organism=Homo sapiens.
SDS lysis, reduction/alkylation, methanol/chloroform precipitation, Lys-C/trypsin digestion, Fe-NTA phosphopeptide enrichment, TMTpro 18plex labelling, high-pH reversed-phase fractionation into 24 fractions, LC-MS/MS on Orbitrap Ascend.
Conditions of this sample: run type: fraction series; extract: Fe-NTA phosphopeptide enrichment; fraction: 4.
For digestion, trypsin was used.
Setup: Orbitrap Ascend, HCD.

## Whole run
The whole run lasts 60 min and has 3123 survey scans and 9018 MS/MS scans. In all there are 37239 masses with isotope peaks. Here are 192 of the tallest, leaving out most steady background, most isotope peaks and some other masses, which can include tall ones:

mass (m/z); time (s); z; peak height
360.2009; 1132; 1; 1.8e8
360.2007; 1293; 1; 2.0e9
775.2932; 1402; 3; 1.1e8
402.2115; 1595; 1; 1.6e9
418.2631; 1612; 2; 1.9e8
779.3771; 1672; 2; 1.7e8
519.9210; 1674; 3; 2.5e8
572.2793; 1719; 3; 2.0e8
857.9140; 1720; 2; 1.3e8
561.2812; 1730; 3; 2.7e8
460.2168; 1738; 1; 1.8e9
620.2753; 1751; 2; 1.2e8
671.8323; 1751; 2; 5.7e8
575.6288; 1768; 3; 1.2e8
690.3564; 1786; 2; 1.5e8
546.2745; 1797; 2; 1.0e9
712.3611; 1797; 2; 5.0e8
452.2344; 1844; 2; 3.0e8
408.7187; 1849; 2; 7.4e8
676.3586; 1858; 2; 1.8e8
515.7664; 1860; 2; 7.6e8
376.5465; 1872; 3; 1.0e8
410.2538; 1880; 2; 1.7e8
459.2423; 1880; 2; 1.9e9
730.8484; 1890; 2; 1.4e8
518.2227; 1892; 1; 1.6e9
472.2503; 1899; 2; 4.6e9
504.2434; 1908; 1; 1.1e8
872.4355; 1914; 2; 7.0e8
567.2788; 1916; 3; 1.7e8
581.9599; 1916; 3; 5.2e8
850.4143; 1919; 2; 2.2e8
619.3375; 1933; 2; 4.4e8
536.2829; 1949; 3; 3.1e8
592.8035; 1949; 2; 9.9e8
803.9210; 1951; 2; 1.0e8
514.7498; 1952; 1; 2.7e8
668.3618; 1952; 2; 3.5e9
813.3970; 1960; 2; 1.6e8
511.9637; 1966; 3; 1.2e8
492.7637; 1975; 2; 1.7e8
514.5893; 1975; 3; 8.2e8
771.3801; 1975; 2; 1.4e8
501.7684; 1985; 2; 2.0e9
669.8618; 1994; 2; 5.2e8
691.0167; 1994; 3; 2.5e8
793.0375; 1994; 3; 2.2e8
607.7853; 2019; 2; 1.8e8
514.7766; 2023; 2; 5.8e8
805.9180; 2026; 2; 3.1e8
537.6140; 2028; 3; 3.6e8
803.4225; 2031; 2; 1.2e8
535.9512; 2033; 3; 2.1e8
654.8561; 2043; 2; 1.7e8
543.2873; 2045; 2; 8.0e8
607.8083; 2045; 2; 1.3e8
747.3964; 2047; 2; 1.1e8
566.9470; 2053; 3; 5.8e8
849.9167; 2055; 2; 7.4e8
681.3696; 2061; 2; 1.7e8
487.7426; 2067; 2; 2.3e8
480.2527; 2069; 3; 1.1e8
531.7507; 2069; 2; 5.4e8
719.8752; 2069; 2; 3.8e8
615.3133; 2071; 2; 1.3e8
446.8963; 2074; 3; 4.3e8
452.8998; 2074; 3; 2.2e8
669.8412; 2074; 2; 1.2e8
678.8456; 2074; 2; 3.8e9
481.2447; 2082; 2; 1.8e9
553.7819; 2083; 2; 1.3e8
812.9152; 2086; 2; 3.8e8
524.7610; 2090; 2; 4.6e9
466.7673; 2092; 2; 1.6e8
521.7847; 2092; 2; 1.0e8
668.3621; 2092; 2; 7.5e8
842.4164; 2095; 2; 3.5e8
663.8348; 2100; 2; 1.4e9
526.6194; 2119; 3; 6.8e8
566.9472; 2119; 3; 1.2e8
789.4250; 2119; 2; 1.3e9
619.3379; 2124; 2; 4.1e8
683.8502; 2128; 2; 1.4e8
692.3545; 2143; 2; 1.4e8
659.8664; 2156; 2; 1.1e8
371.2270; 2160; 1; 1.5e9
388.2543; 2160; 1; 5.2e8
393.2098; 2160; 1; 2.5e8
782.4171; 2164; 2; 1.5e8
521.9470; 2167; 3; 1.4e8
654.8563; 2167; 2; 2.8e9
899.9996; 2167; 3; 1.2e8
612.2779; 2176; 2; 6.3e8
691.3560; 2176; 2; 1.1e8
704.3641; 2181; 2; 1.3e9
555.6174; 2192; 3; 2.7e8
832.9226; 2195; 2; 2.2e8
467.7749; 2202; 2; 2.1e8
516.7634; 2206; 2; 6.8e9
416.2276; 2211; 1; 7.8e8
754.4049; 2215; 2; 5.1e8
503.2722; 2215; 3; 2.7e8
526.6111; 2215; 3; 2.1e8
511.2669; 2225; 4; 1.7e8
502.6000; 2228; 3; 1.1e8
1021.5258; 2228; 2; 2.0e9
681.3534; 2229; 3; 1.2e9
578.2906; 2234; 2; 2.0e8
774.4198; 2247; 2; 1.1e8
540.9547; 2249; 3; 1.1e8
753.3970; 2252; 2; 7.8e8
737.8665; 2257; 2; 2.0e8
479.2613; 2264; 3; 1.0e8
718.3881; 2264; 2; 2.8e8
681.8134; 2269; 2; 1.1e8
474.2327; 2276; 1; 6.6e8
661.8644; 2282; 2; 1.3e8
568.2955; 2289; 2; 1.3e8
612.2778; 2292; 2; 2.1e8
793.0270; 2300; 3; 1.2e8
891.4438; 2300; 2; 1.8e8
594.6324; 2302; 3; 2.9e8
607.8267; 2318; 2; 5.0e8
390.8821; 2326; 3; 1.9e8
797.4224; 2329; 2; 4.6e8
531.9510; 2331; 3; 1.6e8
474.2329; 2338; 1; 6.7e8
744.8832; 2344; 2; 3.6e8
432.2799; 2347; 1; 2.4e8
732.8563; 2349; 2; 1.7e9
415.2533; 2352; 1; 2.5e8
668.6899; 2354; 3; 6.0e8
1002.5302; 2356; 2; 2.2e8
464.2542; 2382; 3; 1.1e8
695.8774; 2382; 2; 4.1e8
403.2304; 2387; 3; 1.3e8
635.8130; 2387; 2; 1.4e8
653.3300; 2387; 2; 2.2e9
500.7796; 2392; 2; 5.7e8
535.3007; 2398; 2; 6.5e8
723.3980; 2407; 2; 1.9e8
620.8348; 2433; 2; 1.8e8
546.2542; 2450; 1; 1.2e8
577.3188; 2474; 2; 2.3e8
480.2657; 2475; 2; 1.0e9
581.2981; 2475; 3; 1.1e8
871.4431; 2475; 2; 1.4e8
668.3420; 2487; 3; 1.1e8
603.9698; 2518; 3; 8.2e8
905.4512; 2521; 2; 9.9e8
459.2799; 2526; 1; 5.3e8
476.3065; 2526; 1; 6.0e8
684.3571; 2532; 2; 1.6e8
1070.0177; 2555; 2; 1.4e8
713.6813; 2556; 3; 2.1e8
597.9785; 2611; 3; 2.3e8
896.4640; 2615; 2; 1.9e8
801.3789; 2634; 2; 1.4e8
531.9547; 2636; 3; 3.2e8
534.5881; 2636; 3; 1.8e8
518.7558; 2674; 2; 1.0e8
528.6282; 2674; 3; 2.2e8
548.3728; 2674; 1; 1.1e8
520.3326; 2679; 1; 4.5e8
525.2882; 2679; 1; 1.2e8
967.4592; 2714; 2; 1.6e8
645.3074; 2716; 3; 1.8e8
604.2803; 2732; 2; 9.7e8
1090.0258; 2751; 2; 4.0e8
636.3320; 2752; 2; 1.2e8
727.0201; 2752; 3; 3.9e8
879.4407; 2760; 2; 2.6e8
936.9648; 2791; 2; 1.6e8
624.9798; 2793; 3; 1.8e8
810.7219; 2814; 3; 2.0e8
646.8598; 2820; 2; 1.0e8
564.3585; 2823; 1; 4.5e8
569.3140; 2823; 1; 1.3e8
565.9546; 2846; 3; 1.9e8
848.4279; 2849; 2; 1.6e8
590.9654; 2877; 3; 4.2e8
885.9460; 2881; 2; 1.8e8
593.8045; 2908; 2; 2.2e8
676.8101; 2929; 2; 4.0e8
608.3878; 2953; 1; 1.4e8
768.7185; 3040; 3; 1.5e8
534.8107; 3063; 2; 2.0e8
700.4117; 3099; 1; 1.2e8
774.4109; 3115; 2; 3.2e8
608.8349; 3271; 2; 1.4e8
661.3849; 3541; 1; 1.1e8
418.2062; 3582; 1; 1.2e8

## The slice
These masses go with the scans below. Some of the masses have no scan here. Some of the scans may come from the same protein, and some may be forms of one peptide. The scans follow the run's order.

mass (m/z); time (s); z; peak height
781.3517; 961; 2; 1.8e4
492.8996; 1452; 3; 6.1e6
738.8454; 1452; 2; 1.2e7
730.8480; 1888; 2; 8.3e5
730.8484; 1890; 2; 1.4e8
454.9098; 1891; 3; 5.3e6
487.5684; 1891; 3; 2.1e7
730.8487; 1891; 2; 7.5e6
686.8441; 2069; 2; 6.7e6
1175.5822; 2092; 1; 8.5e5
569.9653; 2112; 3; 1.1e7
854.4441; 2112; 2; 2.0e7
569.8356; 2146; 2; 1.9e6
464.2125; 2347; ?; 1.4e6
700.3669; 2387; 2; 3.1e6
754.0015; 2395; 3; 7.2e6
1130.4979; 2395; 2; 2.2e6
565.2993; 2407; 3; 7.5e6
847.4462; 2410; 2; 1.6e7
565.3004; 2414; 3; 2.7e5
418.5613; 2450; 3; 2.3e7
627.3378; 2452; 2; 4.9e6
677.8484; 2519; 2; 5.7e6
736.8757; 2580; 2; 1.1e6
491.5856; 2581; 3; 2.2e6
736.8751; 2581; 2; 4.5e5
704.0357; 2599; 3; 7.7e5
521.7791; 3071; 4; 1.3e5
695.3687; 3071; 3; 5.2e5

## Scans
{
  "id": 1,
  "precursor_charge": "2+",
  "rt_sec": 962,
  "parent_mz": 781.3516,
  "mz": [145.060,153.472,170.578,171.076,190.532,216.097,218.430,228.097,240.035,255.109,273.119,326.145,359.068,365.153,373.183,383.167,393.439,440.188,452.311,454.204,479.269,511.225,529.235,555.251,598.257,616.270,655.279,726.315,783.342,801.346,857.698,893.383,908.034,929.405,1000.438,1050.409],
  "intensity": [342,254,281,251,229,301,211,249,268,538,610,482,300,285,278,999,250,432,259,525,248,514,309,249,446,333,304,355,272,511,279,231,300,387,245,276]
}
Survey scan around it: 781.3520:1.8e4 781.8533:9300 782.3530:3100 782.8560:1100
Annotated peaks: none
Plausible peptides: none found

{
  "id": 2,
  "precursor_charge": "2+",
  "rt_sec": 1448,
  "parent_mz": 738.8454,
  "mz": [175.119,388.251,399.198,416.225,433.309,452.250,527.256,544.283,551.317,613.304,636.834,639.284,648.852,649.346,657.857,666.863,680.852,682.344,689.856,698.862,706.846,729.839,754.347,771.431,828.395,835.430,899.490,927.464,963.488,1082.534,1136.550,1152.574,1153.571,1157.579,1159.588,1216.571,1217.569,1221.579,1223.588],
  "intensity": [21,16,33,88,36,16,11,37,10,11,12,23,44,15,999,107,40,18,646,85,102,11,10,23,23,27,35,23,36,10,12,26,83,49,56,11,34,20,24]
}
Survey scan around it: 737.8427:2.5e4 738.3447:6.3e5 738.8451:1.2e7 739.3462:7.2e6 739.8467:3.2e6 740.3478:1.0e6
Annotated peaks:
* 175.119 = y1 +R
* 416.225 = y4 +PGS
* 544.283 = y5 +Q
* 452.250 = b1 +[TMTpro]-M[Oxidation]
* 551.317 = b2 +V
* 399.198 = y4-NH3
* 527.256 = y5-NH3
* 613.304 = y6-H3PO4
* 828.395 = y8-H3PO4
* 927.464 = y9-H3PO4
* 835.430 = b5-H3PO4
* 963.488 = b6-H3PO4
* 689.856 = prec-H3PO4++
* 706.846 = prec-CH4SO++
* 729.839 = prec-H2O++
Plausible peptides:
1. [TMTpro]-M[Oxidation]VSQS[Phospho]QPGSR, probability 0.80
2. [TMTpro]-M[Oxidation]VS[Phospho]QSQPGSR, probability 0.20
Localization is not certain.
From: CLIP-associating protein 2 (CLASP2, O75122)

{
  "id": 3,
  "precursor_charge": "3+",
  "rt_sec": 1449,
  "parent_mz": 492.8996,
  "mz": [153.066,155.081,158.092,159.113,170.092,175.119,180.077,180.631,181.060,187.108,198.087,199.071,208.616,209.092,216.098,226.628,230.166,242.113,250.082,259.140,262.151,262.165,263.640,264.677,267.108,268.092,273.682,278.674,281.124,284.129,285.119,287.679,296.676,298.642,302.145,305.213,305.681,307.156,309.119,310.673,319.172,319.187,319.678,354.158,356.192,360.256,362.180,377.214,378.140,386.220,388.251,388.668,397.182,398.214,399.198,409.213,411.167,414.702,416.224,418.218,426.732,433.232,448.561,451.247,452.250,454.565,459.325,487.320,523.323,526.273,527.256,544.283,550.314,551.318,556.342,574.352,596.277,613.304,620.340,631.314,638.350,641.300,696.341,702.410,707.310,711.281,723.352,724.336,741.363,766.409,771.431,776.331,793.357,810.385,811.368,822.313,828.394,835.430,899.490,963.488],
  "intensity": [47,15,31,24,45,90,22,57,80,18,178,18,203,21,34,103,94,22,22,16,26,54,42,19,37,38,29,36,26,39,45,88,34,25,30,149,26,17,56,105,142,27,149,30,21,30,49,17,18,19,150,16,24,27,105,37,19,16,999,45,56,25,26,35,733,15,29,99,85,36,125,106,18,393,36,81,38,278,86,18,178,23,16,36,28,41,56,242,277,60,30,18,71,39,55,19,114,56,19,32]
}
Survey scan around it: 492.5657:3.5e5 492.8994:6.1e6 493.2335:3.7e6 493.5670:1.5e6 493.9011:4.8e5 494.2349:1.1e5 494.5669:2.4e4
Annotated peaks:
* 175.119 = y1 +R
* 262.151 = y2 +S
* 319.172 = y3 +G
* 416.224 = y4 +P
* 208.616 = y4++
* 544.283 = y5 +Q
* 711.281 = y6 +S[Phospho]
* 452.250 = b1 +[TMTpro]-M[Oxidation]
* 551.318 = b2 +V
* 638.350 = b3 +S
* 766.409 = b4 +Q
* 158.092 = y1-NH3
* 302.145 = y3-NH3
* 398.214 = y4-H2O
* 399.198 = y4-NH3
* 526.273 = y5-H2O
* 527.256 = y5-NH3
* 263.640 = y5-H2O++
* 613.304 = y6-H3PO4
* 307.156 = y6-H3PO4++
* 741.363 = y7-H3PO4
* 822.313 = y7-NH3
* 411.167 = y7-H2O++
* 828.394 = y8-H3PO4
* 414.702 = y8-H3PO4++
* 487.320 = b2-CH4SO
* 574.352 = b3-CH4SO
* 620.340 = b3-H2O
* 702.410 = b4-CH4SO
* 835.430 = b5-H3PO4
* 963.488 = b6-H3PO4
* 523.323 = a2
* 155.081 = int. PG
* 159.113 = int. VS-CO
* 187.108 = int. VS
* 198.087 = int. SQ-H2O
* 216.098 = int. SQ
* 242.113 = int. PGS
* 305.213 = whole tag
Plausible peptides:
1. [TMTpro]-M[Oxidation]VSQS[Phospho]QPGSR, probability 0.99
From: CLIP-associating protein 2 (CLASP2, O75122)

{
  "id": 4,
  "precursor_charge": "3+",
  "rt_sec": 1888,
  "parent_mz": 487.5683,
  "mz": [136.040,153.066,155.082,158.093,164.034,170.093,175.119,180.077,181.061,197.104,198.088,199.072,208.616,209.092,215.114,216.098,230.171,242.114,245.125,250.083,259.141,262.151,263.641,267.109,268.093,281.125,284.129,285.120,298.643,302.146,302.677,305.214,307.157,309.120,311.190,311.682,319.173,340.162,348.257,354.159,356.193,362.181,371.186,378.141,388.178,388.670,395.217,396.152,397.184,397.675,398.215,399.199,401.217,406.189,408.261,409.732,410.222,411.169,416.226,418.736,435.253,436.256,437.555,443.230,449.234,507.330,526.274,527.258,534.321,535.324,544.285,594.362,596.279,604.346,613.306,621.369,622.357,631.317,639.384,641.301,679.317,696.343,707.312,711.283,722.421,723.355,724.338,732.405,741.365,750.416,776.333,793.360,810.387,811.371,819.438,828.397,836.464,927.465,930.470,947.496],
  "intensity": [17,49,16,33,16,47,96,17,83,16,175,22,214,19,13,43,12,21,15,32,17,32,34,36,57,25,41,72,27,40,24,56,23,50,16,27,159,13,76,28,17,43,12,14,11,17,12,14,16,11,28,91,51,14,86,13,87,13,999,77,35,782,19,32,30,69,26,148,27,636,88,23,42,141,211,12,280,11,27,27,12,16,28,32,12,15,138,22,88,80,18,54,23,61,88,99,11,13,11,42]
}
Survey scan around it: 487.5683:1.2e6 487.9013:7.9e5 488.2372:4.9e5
Against scan 3, this peptide measures about 15.99 Da lighter. Shared peaks include that scan's y1, y2, y3, y4, y4++, y5 and y6. Shifted by that mass: that scan's b1 to 436.256, b2 to 535.324, b3 to 622.357, b4 to 750.416.
Annotated peaks:
* 175.119 = y1 +R
* 262.151 = y2 +S
* 319.173 = y3 +G
* 416.226 = y4 +P
* 208.616 = y4++
* 544.285 = y5 +Q
* 711.283 = y6 +S[Phospho]
* 436.256 = b1 +[TMTpro]-M
* 535.324 = b2 +V
* 622.357 = b3 +S
* 750.416 = b4 +Q
* 158.093 = y1-NH3
* 245.125 = y2-NH3
* 302.146 = y3-NH3
* 398.215 = y4-H2O
* 399.199 = y4-NH3
* 526.274 = y5-H2O
* 527.258 = y5-NH3
* 263.641 = y5-H2O++
* 613.306 = y6-H3PO4
* 307.157 = y6-H3PO4++
* 741.365 = y7-H3PO4
* 371.186 = y7-H3PO4++
* 411.169 = y7-H2O++
* 828.397 = y8-H3PO4
* 927.465 = y9-H3PO4
* 604.346 = b3-H2O
* 732.405 = b4-H2O
* 819.438 = b5-H3PO4
* 947.496 = b6-H3PO4
* 408.261 = a1
* 507.330 = a2
* 594.362 = a3
* 722.421 = a4
* 155.082 = int. PG
* 198.088 = int. SQ-H2O
* 216.098 = int. SQ
* 242.114 = int. PGS
* 305.214 = whole tag
Plausible peptides:
1. [TMTpro]-MVSQS[Phospho]QPGSR, probability 0.99
From: CLIP-associating protein 2 (CLASP2, O75122)

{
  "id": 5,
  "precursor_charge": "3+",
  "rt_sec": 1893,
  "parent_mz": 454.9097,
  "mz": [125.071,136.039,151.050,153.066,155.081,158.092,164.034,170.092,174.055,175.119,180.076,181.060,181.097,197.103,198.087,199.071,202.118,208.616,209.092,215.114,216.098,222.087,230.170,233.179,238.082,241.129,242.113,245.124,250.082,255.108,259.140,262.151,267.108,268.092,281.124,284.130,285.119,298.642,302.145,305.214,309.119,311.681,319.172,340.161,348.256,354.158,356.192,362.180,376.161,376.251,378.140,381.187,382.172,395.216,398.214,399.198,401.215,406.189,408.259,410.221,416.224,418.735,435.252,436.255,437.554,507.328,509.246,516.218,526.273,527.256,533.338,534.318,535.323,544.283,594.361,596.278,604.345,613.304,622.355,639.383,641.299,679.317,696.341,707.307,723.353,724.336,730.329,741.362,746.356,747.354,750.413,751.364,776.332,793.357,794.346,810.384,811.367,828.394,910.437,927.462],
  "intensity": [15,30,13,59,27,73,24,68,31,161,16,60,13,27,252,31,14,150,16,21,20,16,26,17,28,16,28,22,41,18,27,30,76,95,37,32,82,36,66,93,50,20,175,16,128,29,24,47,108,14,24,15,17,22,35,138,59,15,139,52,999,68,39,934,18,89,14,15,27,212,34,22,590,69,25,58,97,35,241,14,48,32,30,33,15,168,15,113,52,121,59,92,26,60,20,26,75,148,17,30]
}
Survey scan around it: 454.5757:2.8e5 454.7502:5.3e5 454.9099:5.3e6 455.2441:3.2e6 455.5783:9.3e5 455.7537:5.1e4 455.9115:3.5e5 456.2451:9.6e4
Against scan 4, the neutral mass is about 97.98 Da lighter. Shared peaks include that scan's b3, b4, y1, y2, y3, y4, y4++ and y5. Moved by the same mass: that scan's y6 to 613.304.
Annotated peaks:
* 175.119 = y1 +R
* 262.151 = y2 +S
* 319.172 = y3 +G
* 416.224 = y4 +P
* 208.616 = y4++
* 544.283 = y5 +Q
* 613.304 = y6 +S[Dehydrated]
* 741.362 = y7 +Q
* 828.394 = y8 +S
* 927.462 = y9 +V
* 436.255 = b1 +[TMTpro]-M
* 535.323 = b2 +V
* 622.355 = b3 +S
* 750.413 = b4 +Q
* 158.092 = y1-NH3
* 245.124 = y2-NH3
* 302.145 = y3-NH3
* 398.214 = y4-H2O
* 399.198 = y4-NH3
* 526.273 = y5-H2O
* 527.256 = y5-NH3
* 596.278 = y6-NH3
* 298.642 = y6-NH3++
* 723.353 = y7-H2O
* 724.336 = y7-NH3
* 362.180 = y7-H2O++
* 810.384 = y8-H2O
* 811.367 = y8-NH3
* 406.189 = y8-NH3++
* 910.437 = y9-NH3
* 604.345 = b3-H2O
* 408.259 = a1
* 507.328 = a2
* 594.361 = a3
* 155.081 = int. PG
* 170.092 = int. QS[Dehydrated]-CO
* 180.076 = int. QS[Dehydrated]-H2O
* 198.087 = int. QS[Dehydrated]
* 216.098 = int. SQ
* 242.113 = int. PGS
* 267.108 = int. SQS[Dehydrated]-H2O
* 285.119 = int. SQS[Dehydrated]
* 305.214 = whole tag
Plausible peptides:
1. [TMTpro]-MVSQS[Dehydrated]QPGSR, probability 0.90
From: CLIP-associating protein 2 (CLASP2, O75122)

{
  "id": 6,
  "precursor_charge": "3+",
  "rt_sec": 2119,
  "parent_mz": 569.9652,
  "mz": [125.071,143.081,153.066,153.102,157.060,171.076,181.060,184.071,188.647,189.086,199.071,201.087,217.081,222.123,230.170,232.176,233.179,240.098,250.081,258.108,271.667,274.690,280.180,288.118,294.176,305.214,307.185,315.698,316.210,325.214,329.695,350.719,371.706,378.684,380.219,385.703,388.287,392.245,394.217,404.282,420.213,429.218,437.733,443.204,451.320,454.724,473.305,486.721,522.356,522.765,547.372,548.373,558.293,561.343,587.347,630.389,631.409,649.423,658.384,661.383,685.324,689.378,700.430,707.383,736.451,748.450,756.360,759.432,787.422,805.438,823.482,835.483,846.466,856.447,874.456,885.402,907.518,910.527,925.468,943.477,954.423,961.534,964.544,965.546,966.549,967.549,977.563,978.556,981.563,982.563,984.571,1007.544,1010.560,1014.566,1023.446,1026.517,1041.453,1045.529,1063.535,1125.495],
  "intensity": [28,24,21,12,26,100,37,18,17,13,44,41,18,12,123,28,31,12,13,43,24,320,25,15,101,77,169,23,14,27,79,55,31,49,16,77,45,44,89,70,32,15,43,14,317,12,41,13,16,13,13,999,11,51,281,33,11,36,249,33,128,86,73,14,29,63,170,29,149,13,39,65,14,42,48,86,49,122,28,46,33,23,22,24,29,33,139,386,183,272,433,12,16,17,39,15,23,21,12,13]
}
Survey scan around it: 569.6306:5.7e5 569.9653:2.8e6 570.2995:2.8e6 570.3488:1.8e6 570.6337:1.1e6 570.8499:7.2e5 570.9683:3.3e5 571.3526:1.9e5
Annotated peaks:
* 451.320 = y1 +K[TMTpro]
* 548.373 = y2 +P
* 274.690 = y2++
* 649.423 = y3 +T
* 325.214 = y3++
* 736.451 = y4 +S
* 823.482 = y5 +S
* 404.282 = b1 +[TMTpro]-V
* 685.324 = b3 +S[Phospho]N
* 756.360 = b4 +A
* 885.402 = b5 +E
* 631.409 = y3-H2O
* 316.210 = y3-H2O++
* 473.305 = b2-H3PO4
* 587.347 = b3-H3PO4
* 658.384 = b4-H3PO4
* 787.422 = b5-H3PO4
* 874.456 = b6-H3PO4
* 954.423 = b6-H2O
* 1041.453 = b7-H2O
* 171.076 = int. ST-H2O
* 189.086 = int. ST
* 199.071 = int. ES-H2O
* 201.087 = int. AE
* 217.081 = int. ES
* 288.118 = int. AES
* 305.214 = whole tag
Plausible peptides:
1. [TMTpro]-VS[Phospho]NAESSTPK[TMTpro], probability 0.99
From: Fibroblast growth factor receptor substrate 2 (FRS2, Q8WU20)

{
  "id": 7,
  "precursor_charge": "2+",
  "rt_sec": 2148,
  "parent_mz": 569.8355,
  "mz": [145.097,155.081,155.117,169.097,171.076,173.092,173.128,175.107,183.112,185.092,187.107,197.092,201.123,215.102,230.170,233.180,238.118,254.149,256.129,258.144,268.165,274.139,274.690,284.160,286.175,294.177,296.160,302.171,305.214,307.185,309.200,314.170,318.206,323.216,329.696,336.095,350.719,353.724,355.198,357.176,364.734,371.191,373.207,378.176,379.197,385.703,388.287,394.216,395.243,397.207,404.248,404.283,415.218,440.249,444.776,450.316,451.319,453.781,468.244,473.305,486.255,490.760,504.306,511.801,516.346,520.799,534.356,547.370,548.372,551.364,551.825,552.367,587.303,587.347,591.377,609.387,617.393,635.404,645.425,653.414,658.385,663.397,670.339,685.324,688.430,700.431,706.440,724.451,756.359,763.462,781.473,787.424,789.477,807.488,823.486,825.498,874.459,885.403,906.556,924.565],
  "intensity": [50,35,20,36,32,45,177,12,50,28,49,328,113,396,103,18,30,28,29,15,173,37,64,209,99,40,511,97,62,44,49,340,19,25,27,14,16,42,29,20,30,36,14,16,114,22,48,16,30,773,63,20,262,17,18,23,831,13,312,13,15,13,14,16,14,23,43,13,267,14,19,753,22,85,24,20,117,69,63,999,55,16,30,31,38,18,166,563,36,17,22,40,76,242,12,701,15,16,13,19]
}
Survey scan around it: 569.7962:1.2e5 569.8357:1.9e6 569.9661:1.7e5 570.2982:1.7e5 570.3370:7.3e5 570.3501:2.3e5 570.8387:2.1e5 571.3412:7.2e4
Annotated peaks:
* 451.319 = y1 +K[TMTpro]
* 552.367 = y2 +T
* 653.414 = y3 +T
* 724.451 = y4 +A
* 825.498 = y5 +T
* 924.565 = y6 +V
* 215.102 = b2 +[Acetyl]-AT
* 314.170 = b3 +V
* 415.218 = b4 +T
* 486.255 = b5 +A
* 587.303 = b6 +T
* 534.356 = y2-H2O
* 635.404 = y3-H2O
* 706.440 = y4-H2O
* 353.724 = y4-H2O++
* 807.488 = y5-H2O
* 404.248 = y5-H2O++
* 906.556 = y6-H2O
* 453.781 = y6-H2O++
* 504.306 = y7-H2O++
* 197.092 = b2-H2O
* 296.160 = b3-H2O
* 397.207 = b4-H2O
* 468.244 = b5-H2O
* 670.339 = b7-H2O
* 187.107 = a2
* 286.175 = a3
* 145.097 = int. TA-CO
* 155.081 = int. TA-H2O
* 173.092 = int. TA
* 173.128 = int. TV-CO
* 183.112 = int. TV-H2O
* 201.123 = int. TV
* 256.129 = int. TAT-H2O
* 274.139 = int. TAT
* 284.160 = int. TVT-H2O
* 302.171 = int. TVT
* 373.207 = int. TVTA
* 305.214 = whole tag
Plausible peptides:
1. [Acetyl]-ATVTATTK[TMTpro], probability 0.99
From: RuvB-like 2 (RUVBL2, Q9Y230)

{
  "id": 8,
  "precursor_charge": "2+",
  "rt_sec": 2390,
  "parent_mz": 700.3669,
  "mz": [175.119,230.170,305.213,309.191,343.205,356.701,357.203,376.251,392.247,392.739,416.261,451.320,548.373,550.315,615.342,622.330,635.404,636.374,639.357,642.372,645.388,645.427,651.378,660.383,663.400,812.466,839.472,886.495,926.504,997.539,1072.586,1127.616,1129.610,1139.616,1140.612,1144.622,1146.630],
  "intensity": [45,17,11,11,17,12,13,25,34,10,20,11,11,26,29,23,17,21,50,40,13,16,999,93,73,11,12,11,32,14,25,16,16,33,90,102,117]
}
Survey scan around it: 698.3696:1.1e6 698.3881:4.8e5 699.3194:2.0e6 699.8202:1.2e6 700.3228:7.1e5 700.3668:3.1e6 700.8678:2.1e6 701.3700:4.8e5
Annotated peaks:
* 175.119 = y1 +R
* 416.261 = y3 +LQ
* 376.251 = b1 +[TMTpro]-A
* 550.315 = b3 +SS
* 663.400 = b4 +L
* 639.357 = y6-H3PO4
* 839.472 = y8-H3PO4
* 926.504 = y9-H3PO4
* 645.388 = b4-H2O
* 886.495 = b7-H3PO4
* 635.404 = a4
* 651.378 = prec-H3PO4++
* 305.213 = whole tag
Plausible peptides:
1. [TMTpro]-ASSLPGS[Phospho]LQR, probability 0.99
From: CLIP-associating protein 2 (CLASP2, O75122)

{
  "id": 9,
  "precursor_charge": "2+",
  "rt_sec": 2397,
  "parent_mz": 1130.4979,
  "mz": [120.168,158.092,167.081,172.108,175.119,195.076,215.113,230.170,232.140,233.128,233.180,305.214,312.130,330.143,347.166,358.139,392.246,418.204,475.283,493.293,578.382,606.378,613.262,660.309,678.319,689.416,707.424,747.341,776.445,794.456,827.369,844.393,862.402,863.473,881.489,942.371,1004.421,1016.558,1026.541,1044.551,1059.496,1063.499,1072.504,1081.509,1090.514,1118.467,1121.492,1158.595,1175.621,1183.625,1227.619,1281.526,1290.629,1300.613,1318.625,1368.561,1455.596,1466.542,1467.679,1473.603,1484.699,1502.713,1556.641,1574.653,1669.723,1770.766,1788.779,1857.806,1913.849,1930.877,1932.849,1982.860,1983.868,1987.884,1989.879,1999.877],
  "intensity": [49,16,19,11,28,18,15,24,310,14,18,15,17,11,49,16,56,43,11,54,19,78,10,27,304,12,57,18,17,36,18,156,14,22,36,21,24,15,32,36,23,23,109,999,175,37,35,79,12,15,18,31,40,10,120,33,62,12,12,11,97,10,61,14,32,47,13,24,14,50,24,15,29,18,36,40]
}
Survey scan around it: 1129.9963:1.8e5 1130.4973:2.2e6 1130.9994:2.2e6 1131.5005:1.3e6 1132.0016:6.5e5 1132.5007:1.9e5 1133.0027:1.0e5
Annotated peaks:
* 175.119 = y1 +R
* 232.140 = y2 +G
* 347.166 = y3 +D
* 418.204 = y4 +A
* 678.319 = y6 +PY
* 942.371 = y8 +PS[Phospho]
* 1466.542 = y12
* 392.246 = b1 +[TMTpro]-S
* 493.293 = b2 +T
* 606.378 = b3 +L
* 707.424 = b4 +T
* 794.456 = b5 +S
* 881.489 = b6 +S
* 1044.551 = b7 +Y
* 1158.595 = b8 +N
* 1318.625 = b9 +C[Carbamidomethyl]
* 158.092 = y1-NH3
* 215.113 = y2-NH3
* 330.143 = y3-NH3
* 660.309 = y6-H2O
* 747.341 = y7-H3PO4
* 844.393 = y8-H3PO4
* 1004.421 = y9-H3PO4
* 1118.467 = y10-H3PO4
* 1281.526 = y11-H3PO4
* 1368.561 = y12-H3PO4
* 1455.596 = y13-H3PO4
* 1556.641 = y14-H3PO4
* 1669.723 = y15-H3PO4
* 1770.766 = y16-H3PO4
* 475.283 = b2-H2O
* 689.416 = b4-H2O
* 776.445 = b5-H2O
* 863.473 = b6-H2O
* 1026.541 = b7-H2O
* 1300.613 = b9-H2O
* 1484.699 = b11-H3PO4
* 1930.877 = b15-H3PO4
* 1987.884 = b16-H3PO4
* 578.382 = a3
* 1016.558 = a7
* 1290.629 = a9
* 1081.509 = prec-H3PO4++
* 1121.492 = prec-H2O++
* 305.214 = whole tag
Plausible peptides:
1. [TMTpro]-STLTSSYNC[Carbamidomethyl]PS[Phospho]PYADGR, probability 0.99
From: Cadherin EGF LAG seven-pass G-type receptor 2 (CELSR2, Q9HCU4)

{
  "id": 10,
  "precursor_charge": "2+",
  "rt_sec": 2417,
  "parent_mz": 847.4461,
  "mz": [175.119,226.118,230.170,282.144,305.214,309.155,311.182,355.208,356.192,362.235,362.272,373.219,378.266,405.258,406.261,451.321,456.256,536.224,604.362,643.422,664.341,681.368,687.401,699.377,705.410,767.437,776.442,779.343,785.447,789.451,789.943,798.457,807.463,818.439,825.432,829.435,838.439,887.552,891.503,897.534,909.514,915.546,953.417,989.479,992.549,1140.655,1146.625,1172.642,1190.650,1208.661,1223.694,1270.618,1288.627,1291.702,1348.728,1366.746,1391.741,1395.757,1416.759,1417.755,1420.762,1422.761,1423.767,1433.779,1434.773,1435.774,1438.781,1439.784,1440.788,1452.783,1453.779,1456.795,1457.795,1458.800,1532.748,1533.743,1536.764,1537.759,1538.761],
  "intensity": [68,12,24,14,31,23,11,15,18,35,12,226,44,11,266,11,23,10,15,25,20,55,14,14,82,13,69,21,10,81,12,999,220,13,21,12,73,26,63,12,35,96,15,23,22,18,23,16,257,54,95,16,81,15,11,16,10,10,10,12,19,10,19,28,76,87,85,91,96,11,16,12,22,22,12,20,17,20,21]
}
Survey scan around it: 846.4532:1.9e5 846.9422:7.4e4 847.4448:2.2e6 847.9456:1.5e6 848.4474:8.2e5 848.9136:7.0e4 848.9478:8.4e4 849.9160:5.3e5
Annotated peaks:
* 175.119 = y1 +R
* 373.219 = y3 +PT
* 779.343 = y6 +PQT[Phospho]
* 989.479 = y8 +PL
* 1288.627 = y11 +PTT
* 406.261 = b1 +[TMTpro]-T
* 604.362 = b3 +PT
* 705.410 = b4 +T
* 915.546 = b6 +PL
* 1140.655 = b8 +PQ
* 355.208 = y3-H2O
* 356.192 = y3-NH3
* 456.256 = y4-H3PO4
* 536.224 = y4-H2O
* 681.368 = y6-H3PO4
* 891.503 = y8-H3PO4
* 992.549 = y9-H3PO4
* 1190.650 = y11-H3PO4
* 1270.618 = y11-H2O
* 687.401 = b4-H2O
* 897.534 = b6-H2O
* 1223.694 = b9-H3PO4
* 378.266 = a1
* 887.552 = a6
* 798.457 = prec-H3PO4++
* 838.439 = prec-H2O++
* 226.118 = int. PQ
* 305.214 = whole tag
Plausible peptides:
1. [TMTpro]-TPTTPLPQT[Phospho]PTR, probability 0.99
From: Fibroblast growth factor receptor substrate 2 (FRS2, Q8WU20)

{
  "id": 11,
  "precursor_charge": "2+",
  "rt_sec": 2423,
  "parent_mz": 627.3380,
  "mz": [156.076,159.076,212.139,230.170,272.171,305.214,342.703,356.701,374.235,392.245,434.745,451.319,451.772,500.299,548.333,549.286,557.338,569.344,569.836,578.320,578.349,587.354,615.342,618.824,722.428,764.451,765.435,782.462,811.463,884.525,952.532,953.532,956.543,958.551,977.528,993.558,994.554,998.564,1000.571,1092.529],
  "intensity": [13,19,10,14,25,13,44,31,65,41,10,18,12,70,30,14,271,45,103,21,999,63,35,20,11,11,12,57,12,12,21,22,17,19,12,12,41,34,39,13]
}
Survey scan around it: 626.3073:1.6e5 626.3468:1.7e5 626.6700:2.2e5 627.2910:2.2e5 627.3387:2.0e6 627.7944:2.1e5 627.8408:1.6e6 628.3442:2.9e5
Annotated peaks:
* 272.171 = y2 +PR
* 782.462 = y7
* 764.451 = y7-H2O
* 765.435 = y7-NH3
* 615.342 = b4-H3PO4
* 884.525 = b6-H3PO4
* 578.349 = prec-H3PO4++
* 618.824 = prec-NH3++
* 305.214 = whole tag
Plausible peptides:
1. [TMTpro]-S[Phospho]PSGLRPR, probability 0.90
From: Tuberin (TSC2, P49815)

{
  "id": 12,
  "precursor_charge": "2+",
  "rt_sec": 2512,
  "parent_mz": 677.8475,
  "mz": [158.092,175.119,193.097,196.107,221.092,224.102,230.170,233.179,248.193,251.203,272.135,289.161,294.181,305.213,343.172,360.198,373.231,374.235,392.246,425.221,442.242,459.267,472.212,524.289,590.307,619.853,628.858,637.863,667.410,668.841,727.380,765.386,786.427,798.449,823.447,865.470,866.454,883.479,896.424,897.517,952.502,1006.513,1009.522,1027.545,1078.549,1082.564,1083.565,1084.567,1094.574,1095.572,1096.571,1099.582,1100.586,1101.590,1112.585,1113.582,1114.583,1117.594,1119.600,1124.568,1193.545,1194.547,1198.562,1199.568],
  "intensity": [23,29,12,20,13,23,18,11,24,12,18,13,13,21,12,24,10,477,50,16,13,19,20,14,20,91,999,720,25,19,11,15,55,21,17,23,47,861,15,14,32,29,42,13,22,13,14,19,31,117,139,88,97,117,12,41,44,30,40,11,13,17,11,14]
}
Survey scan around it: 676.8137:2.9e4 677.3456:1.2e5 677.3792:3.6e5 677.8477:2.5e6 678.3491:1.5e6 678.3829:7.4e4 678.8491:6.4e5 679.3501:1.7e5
Annotated peaks:
* 175.119 = y1 +R
* 289.161 = y3 +GG
* 360.198 = y4 +A
* 459.267 = y5 +V
* 590.307 = y6 +M
* 786.427 = y8 +PV
* 883.479 = y9 +P
* 442.242 = y9++
* 472.212 = b1 +[TMTpro]-S[Phospho]
* 765.386 = b4 +PPV
* 896.424 = b5 +M
* 158.092 = y1-NH3
* 272.135 = y3-NH3
* 343.172 = y4-NH3
* 866.454 = y9-NH3
* 667.410 = b4-H3PO4
* 798.449 = b5-H3PO4
* 897.517 = b6-H3PO4
* 628.858 = prec-H3PO4++
* 668.841 = prec-H2O++
* 294.181 = int. PPV
* 425.221 = int. PPVM
* 524.289 = int. PPVMV
* 305.213 = whole tag
Plausible peptides:
1. [TMTpro]-S[Phospho]PPVMVAGGR, probability 0.99
From: Flotillin-1 (FLOT1, O75955)

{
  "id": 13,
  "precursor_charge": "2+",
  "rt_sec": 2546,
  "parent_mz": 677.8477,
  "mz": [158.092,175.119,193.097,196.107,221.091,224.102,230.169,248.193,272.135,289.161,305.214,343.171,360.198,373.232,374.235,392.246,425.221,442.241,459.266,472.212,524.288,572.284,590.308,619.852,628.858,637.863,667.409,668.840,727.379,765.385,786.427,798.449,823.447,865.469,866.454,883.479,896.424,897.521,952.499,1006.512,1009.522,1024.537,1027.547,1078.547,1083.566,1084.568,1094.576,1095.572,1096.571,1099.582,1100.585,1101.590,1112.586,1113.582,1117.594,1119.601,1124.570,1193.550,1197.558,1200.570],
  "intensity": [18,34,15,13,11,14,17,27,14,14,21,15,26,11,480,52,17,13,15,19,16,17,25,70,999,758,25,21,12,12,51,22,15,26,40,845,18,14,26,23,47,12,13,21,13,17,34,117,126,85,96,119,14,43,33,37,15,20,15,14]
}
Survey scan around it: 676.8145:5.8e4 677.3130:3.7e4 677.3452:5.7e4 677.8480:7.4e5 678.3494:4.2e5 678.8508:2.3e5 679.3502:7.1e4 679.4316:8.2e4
Same precursor as scan 12. Recurring here: scan 12's y1, y3, y4, y5, y6, y8, y9 and y9++.
Annotated peaks:
* 175.119 = y1 +R
* 289.161 = y3 +GG
* 360.198 = y4 +A
* 459.266 = y5 +V
* 590.308 = y6 +M
* 786.427 = y8 +PV
* 883.479 = y9 +P
* 442.241 = y9++
* 472.212 = b1 +[TMTpro]-S[Phospho]
* 765.385 = b4 +PPV
* 896.424 = b5 +M
* 158.092 = y1-NH3
* 272.135 = y3-NH3
* 343.171 = y4-NH3
* 866.454 = y9-NH3
* 667.409 = b4-H3PO4
* 798.449 = b5-H3PO4
* 897.521 = b6-H3PO4
* 628.858 = prec-H3PO4++
* 668.840 = prec-H2O++
* 425.221 = int. PPVM
* 524.288 = int. PPVMV
* 305.214 = whole tag
Plausible peptides:
1. [TMTpro]-S[Phospho]PPVMVAGGR, probability 0.99
From: Flotillin-1 (FLOT1, O75955)

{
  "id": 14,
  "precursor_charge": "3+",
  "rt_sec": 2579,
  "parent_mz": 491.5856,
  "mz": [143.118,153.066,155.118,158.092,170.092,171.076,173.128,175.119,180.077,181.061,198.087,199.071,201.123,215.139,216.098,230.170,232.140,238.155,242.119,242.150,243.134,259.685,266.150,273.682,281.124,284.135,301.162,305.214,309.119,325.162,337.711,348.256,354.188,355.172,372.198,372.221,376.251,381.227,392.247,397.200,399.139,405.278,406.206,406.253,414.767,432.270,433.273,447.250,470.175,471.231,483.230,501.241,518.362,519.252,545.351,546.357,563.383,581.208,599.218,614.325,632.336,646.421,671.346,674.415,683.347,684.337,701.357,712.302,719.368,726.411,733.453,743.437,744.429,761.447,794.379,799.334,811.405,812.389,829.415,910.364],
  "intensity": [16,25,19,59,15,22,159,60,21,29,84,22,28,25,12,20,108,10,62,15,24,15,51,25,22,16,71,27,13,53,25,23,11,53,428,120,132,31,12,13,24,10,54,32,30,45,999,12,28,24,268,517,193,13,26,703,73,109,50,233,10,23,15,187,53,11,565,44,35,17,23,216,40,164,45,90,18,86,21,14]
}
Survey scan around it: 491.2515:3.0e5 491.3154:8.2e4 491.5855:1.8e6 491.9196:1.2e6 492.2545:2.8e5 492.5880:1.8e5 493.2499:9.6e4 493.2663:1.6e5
Annotated peaks:
* 175.119 = y1 +R
* 232.140 = y2 +G
* 399.139 = y3 +S[Phospho]
* 470.175 = y4 +A
* 599.218 = y5 +E
* 712.302 = y6 +L
* 799.334 = y7 +S
* 376.251 = b1 +[TMTpro]-A
* 433.273 = b2 +G
* 546.357 = b3 +L
* 674.415 = b4 +Q
* 761.447 = b5 +S
* 158.092 = y1-NH3
* 301.162 = y3-H3PO4
* 372.198 = y4-H3PO4
* 501.241 = y5-H3PO4
* 581.208 = y5-H2O
* 614.325 = y6-H3PO4
* 701.357 = y7-H3PO4
* 829.415 = y8-H3PO4
* 910.364 = y8-NH3
* 743.437 = b5-H2O
* 348.256 = a1
* 405.278 = a2
* 518.362 = a3
* 646.421 = a4
* 733.453 = a5
* 173.128 = int. SL-CO
* 198.087 = int. QS-H2O
* 201.123 = int. SL
* 215.139 = int. LE-CO
* 216.098 = int. QS
* 242.150 = int. LQ
* 243.134 = int. LE
* 305.214 = whole tag
Plausible peptides:
1. [TMTpro]-AGLQSLEAS[Phospho]GR, probability 0.99
From: Target of Myb1 membrane trafficking protein (TOM1, O60784)

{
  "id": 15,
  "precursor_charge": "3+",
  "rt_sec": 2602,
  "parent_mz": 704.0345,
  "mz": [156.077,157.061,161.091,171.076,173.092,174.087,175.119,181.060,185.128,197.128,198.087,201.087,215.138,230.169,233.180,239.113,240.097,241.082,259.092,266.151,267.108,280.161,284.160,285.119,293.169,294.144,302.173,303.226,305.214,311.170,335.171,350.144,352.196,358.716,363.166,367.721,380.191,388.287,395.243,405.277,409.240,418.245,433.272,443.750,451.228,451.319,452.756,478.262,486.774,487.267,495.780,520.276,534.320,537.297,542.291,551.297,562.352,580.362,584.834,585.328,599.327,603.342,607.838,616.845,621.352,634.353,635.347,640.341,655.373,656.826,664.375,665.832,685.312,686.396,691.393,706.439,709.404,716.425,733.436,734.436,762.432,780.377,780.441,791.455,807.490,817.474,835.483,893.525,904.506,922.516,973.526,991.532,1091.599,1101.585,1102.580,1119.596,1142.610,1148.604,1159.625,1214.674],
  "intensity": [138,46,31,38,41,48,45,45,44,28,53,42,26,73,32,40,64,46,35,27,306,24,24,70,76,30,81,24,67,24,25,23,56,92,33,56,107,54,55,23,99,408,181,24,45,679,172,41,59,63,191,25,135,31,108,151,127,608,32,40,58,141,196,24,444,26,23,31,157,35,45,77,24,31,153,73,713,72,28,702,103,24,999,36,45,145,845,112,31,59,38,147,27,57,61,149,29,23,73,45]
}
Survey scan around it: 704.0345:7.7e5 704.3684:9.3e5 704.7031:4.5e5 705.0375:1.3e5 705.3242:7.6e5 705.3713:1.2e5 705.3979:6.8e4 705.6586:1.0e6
Annotated peaks:
* 451.319 = y1 +K[TMTpro]
* 580.362 = y2 +E
* 709.404 = y3 +E
* 780.441 = y4 +A
* 893.525 = y5 +L
* 433.272 = b1 +[TMTpro]-Q
* 534.320 = b2 +T
* 621.352 = b3 +S
* 734.436 = b4 +L
* 835.483 = b5 +T
* 922.516 = b6 +S
* 562.352 = y2-H2O
* 691.393 = y3-H2O
* 762.432 = y4-H2O
* 780.377 = y11-NH3++
* 603.342 = b3-H2O
* 716.425 = b4-H2O
* 817.474 = b5-H2O
* 904.506 = b6-H2O
* 991.532 = b7-H3PO4
* 1119.596 = b8-H3PO4
* 405.277 = a1
* 706.439 = a4
* 807.490 = a5
* 173.092 = int. AE-CO
* 185.128 = int. LA
* 197.128 = int. LT-H2O
* 201.087 = int. AE
* 215.138 = int. LT
* 241.082 = int. EE-H2O
* 259.092 = int. EE
* 284.160 = int. TSL-H2O
* 302.173 = int. TSL
* 305.214 = whole tag
Plausible peptides:
1. [TMTpro]-QTSLTSS[Phospho]QLAEEK[TMTpro], probability 0.85
2. [TMTpro]-QTSLTS[Phospho]SQLAEEK[TMTpro], probability 0.15
Localization is not certain.
From: Angiomotin-like protein 1 (AMOTL1, Q8IY63)

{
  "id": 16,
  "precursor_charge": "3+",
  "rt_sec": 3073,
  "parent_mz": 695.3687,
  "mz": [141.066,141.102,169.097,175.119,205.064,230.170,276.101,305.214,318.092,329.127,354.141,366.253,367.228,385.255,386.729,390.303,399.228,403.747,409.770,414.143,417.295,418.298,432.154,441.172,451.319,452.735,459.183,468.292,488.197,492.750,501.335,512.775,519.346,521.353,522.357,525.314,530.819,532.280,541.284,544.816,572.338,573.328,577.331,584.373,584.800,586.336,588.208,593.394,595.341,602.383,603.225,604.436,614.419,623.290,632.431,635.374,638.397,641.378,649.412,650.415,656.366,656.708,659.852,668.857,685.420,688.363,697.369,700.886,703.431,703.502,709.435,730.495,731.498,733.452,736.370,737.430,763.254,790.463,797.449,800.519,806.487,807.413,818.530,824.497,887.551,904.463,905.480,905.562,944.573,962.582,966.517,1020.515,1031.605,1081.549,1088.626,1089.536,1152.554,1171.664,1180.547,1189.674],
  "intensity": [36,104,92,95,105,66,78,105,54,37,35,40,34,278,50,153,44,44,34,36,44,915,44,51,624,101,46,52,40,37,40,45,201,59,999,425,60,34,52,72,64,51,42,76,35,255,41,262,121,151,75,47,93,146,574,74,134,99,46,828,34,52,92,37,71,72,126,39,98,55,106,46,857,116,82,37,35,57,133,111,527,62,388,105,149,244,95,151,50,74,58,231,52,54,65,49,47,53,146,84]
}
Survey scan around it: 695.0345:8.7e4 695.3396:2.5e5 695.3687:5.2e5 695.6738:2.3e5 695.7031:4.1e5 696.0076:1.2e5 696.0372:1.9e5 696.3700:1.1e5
Annotated peaks:
* 451.319 = y1 +K[TMTpro]
* 522.357 = y2 +A
* 593.394 = y3 +A
* 650.415 = y4 +G
* 797.449 = y5 +M[Oxidation]
* 399.228 = y5++
* 418.298 = b1 +[TMTpro]-I
* 519.346 = b2 +T
* 632.431 = b3 +L
* 731.498 = b4 +V
* 818.530 = b5 +S
* 905.562 = b6 +S
* 962.582 = b7 +G
* 733.452 = y5-CH4SO
* 367.228 = y5-CH4SO++
* 512.775 = y8-H3PO4++
* 541.284 = y9-H3PO4++
* 584.800 = y10-H3PO4++
* 501.335 = b2-H2O
* 614.419 = b3-H2O
* 800.519 = b5-H2O
* 887.551 = b6-H2O
* 944.573 = b7-H2O
* 1031.605 = b8-H3PO4
* 1088.626 = b9-H3PO4
* 1189.674 = b10-H3PO4
* 390.303 = a1
* 604.436 = a3
* 703.502 = a4
* 205.064 = int. M[Oxidation]G
* 276.101 = int. M[Oxidation]GA
* 305.214 = whole tag
Plausible peptides:
1. [TMTpro]-ITLVSSGS[Phospho]GTM[Oxidation]GAAK[TMTpro], probability 0.95
From: Flotillin-1 (FLOT1, O75955)

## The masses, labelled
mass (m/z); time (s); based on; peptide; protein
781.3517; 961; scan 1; no label; -
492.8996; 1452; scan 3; [TMTpro]-M[Oxidation]VSQS[Phospho]QPGSR; CLASP2
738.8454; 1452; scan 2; [TMTpro]-M[Oxidation]VSQS[Phospho]QPGSR (site uncertain); CLASP2
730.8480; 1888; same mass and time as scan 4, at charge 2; [TMTpro]-MVSQS[Phospho]QPGSR; CLASP2
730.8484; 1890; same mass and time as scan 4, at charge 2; [TMTpro]-MVSQS[Phospho]QPGSR; CLASP2
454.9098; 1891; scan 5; [TMTpro]-MVSQS[Dehydrated]QPGSR; CLASP2
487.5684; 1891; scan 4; [TMTpro]-MVSQS[Phospho]QPGSR; CLASP2
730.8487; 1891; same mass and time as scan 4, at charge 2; [TMTpro]-MVSQS[Phospho]QPGSR; CLASP2
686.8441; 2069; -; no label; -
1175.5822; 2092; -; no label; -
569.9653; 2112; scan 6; [TMTpro]-VS[Phospho]NAESSTPK[TMTpro]; FRS2
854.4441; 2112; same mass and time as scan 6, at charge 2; [TMTpro]-VS[Phospho]NAESSTPK[TMTpro]; FRS2
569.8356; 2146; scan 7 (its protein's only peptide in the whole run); [Acetyl]-ATVTATTK[TMTpro]; RUVBL2 (rests on one peptide)
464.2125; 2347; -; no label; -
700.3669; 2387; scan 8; [TMTpro]-ASSLPGS[Phospho]LQR; CLASP2
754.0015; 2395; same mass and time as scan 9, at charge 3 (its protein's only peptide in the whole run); [TMTpro]-STLTSSYNC[Carbamidomethyl]PS[Phospho]PYADGR; CELSR2 (rests on one peptide)
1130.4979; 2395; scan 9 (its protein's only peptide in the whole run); [TMTpro]-STLTSSYNC[Carbamidomethyl]PS[Phospho]PYADGR; CELSR2 (rests on one peptide)
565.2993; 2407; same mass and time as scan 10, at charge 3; [TMTpro]-TPTTPLPQT[Phospho]PTR; FRS2
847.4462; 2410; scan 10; [TMTpro]-TPTTPLPQT[Phospho]PTR; FRS2
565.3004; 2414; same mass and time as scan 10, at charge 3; [TMTpro]-TPTTPLPQT[Phospho]PTR; FRS2
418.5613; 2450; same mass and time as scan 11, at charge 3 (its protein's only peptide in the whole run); [TMTpro]-S[Phospho]PSGLRPR; TSC2 (rests on one peptide)
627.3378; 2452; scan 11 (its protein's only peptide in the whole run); [TMTpro]-S[Phospho]PSGLRPR; TSC2 (rests on one peptide)
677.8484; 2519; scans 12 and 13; [TMTpro]-S[Phospho]PPVMVAGGR; FLOT1
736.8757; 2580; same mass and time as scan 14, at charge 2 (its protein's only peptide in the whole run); [TMTpro]-AGLQSLEAS[Phospho]GR; TOM1 (rests on one peptide)
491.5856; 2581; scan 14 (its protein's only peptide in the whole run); [TMTpro]-AGLQSLEAS[Phospho]GR; TOM1 (rests on one peptide)
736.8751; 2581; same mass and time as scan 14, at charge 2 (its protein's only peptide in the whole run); [TMTpro]-AGLQSLEAS[Phospho]GR; TOM1 (rests on one peptide)
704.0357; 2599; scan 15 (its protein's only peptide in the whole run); [TMTpro]-QTSLTSS[Phospho]QLAEEK[TMTpro] (site uncertain); AMOTL1 (rests on one peptide)
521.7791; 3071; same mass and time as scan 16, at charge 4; [TMTpro]-ITLVSSGS[Phospho]GTM[Oxidation]GAAK[TMTpro]; FLOT1
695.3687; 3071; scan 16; [TMTpro]-ITLVSSGS[Phospho]GTM[Oxidation]GAAK[TMTpro]; FLOT1

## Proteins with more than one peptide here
- Scans 2, 3, 4, 5 and 8: 2 peptides of CLIP-associating protein 2 (CLASP2, O75122). These scans cover residues 358-367 and 451-460 of its 1294 residues.
- Scans 6 and 10: 2 peptides of Fibroblast growth factor receptor substrate 2 (FRS2, Q8WU20). These scans cover residues 220-229 and 455-466 of its 508 residues.
- Scans 12, 13 and 16: 2 peptides of Flotillin-1 (FLOT1, O75955). These scans cover residues 19-28 and 378-392 of its 427 residues.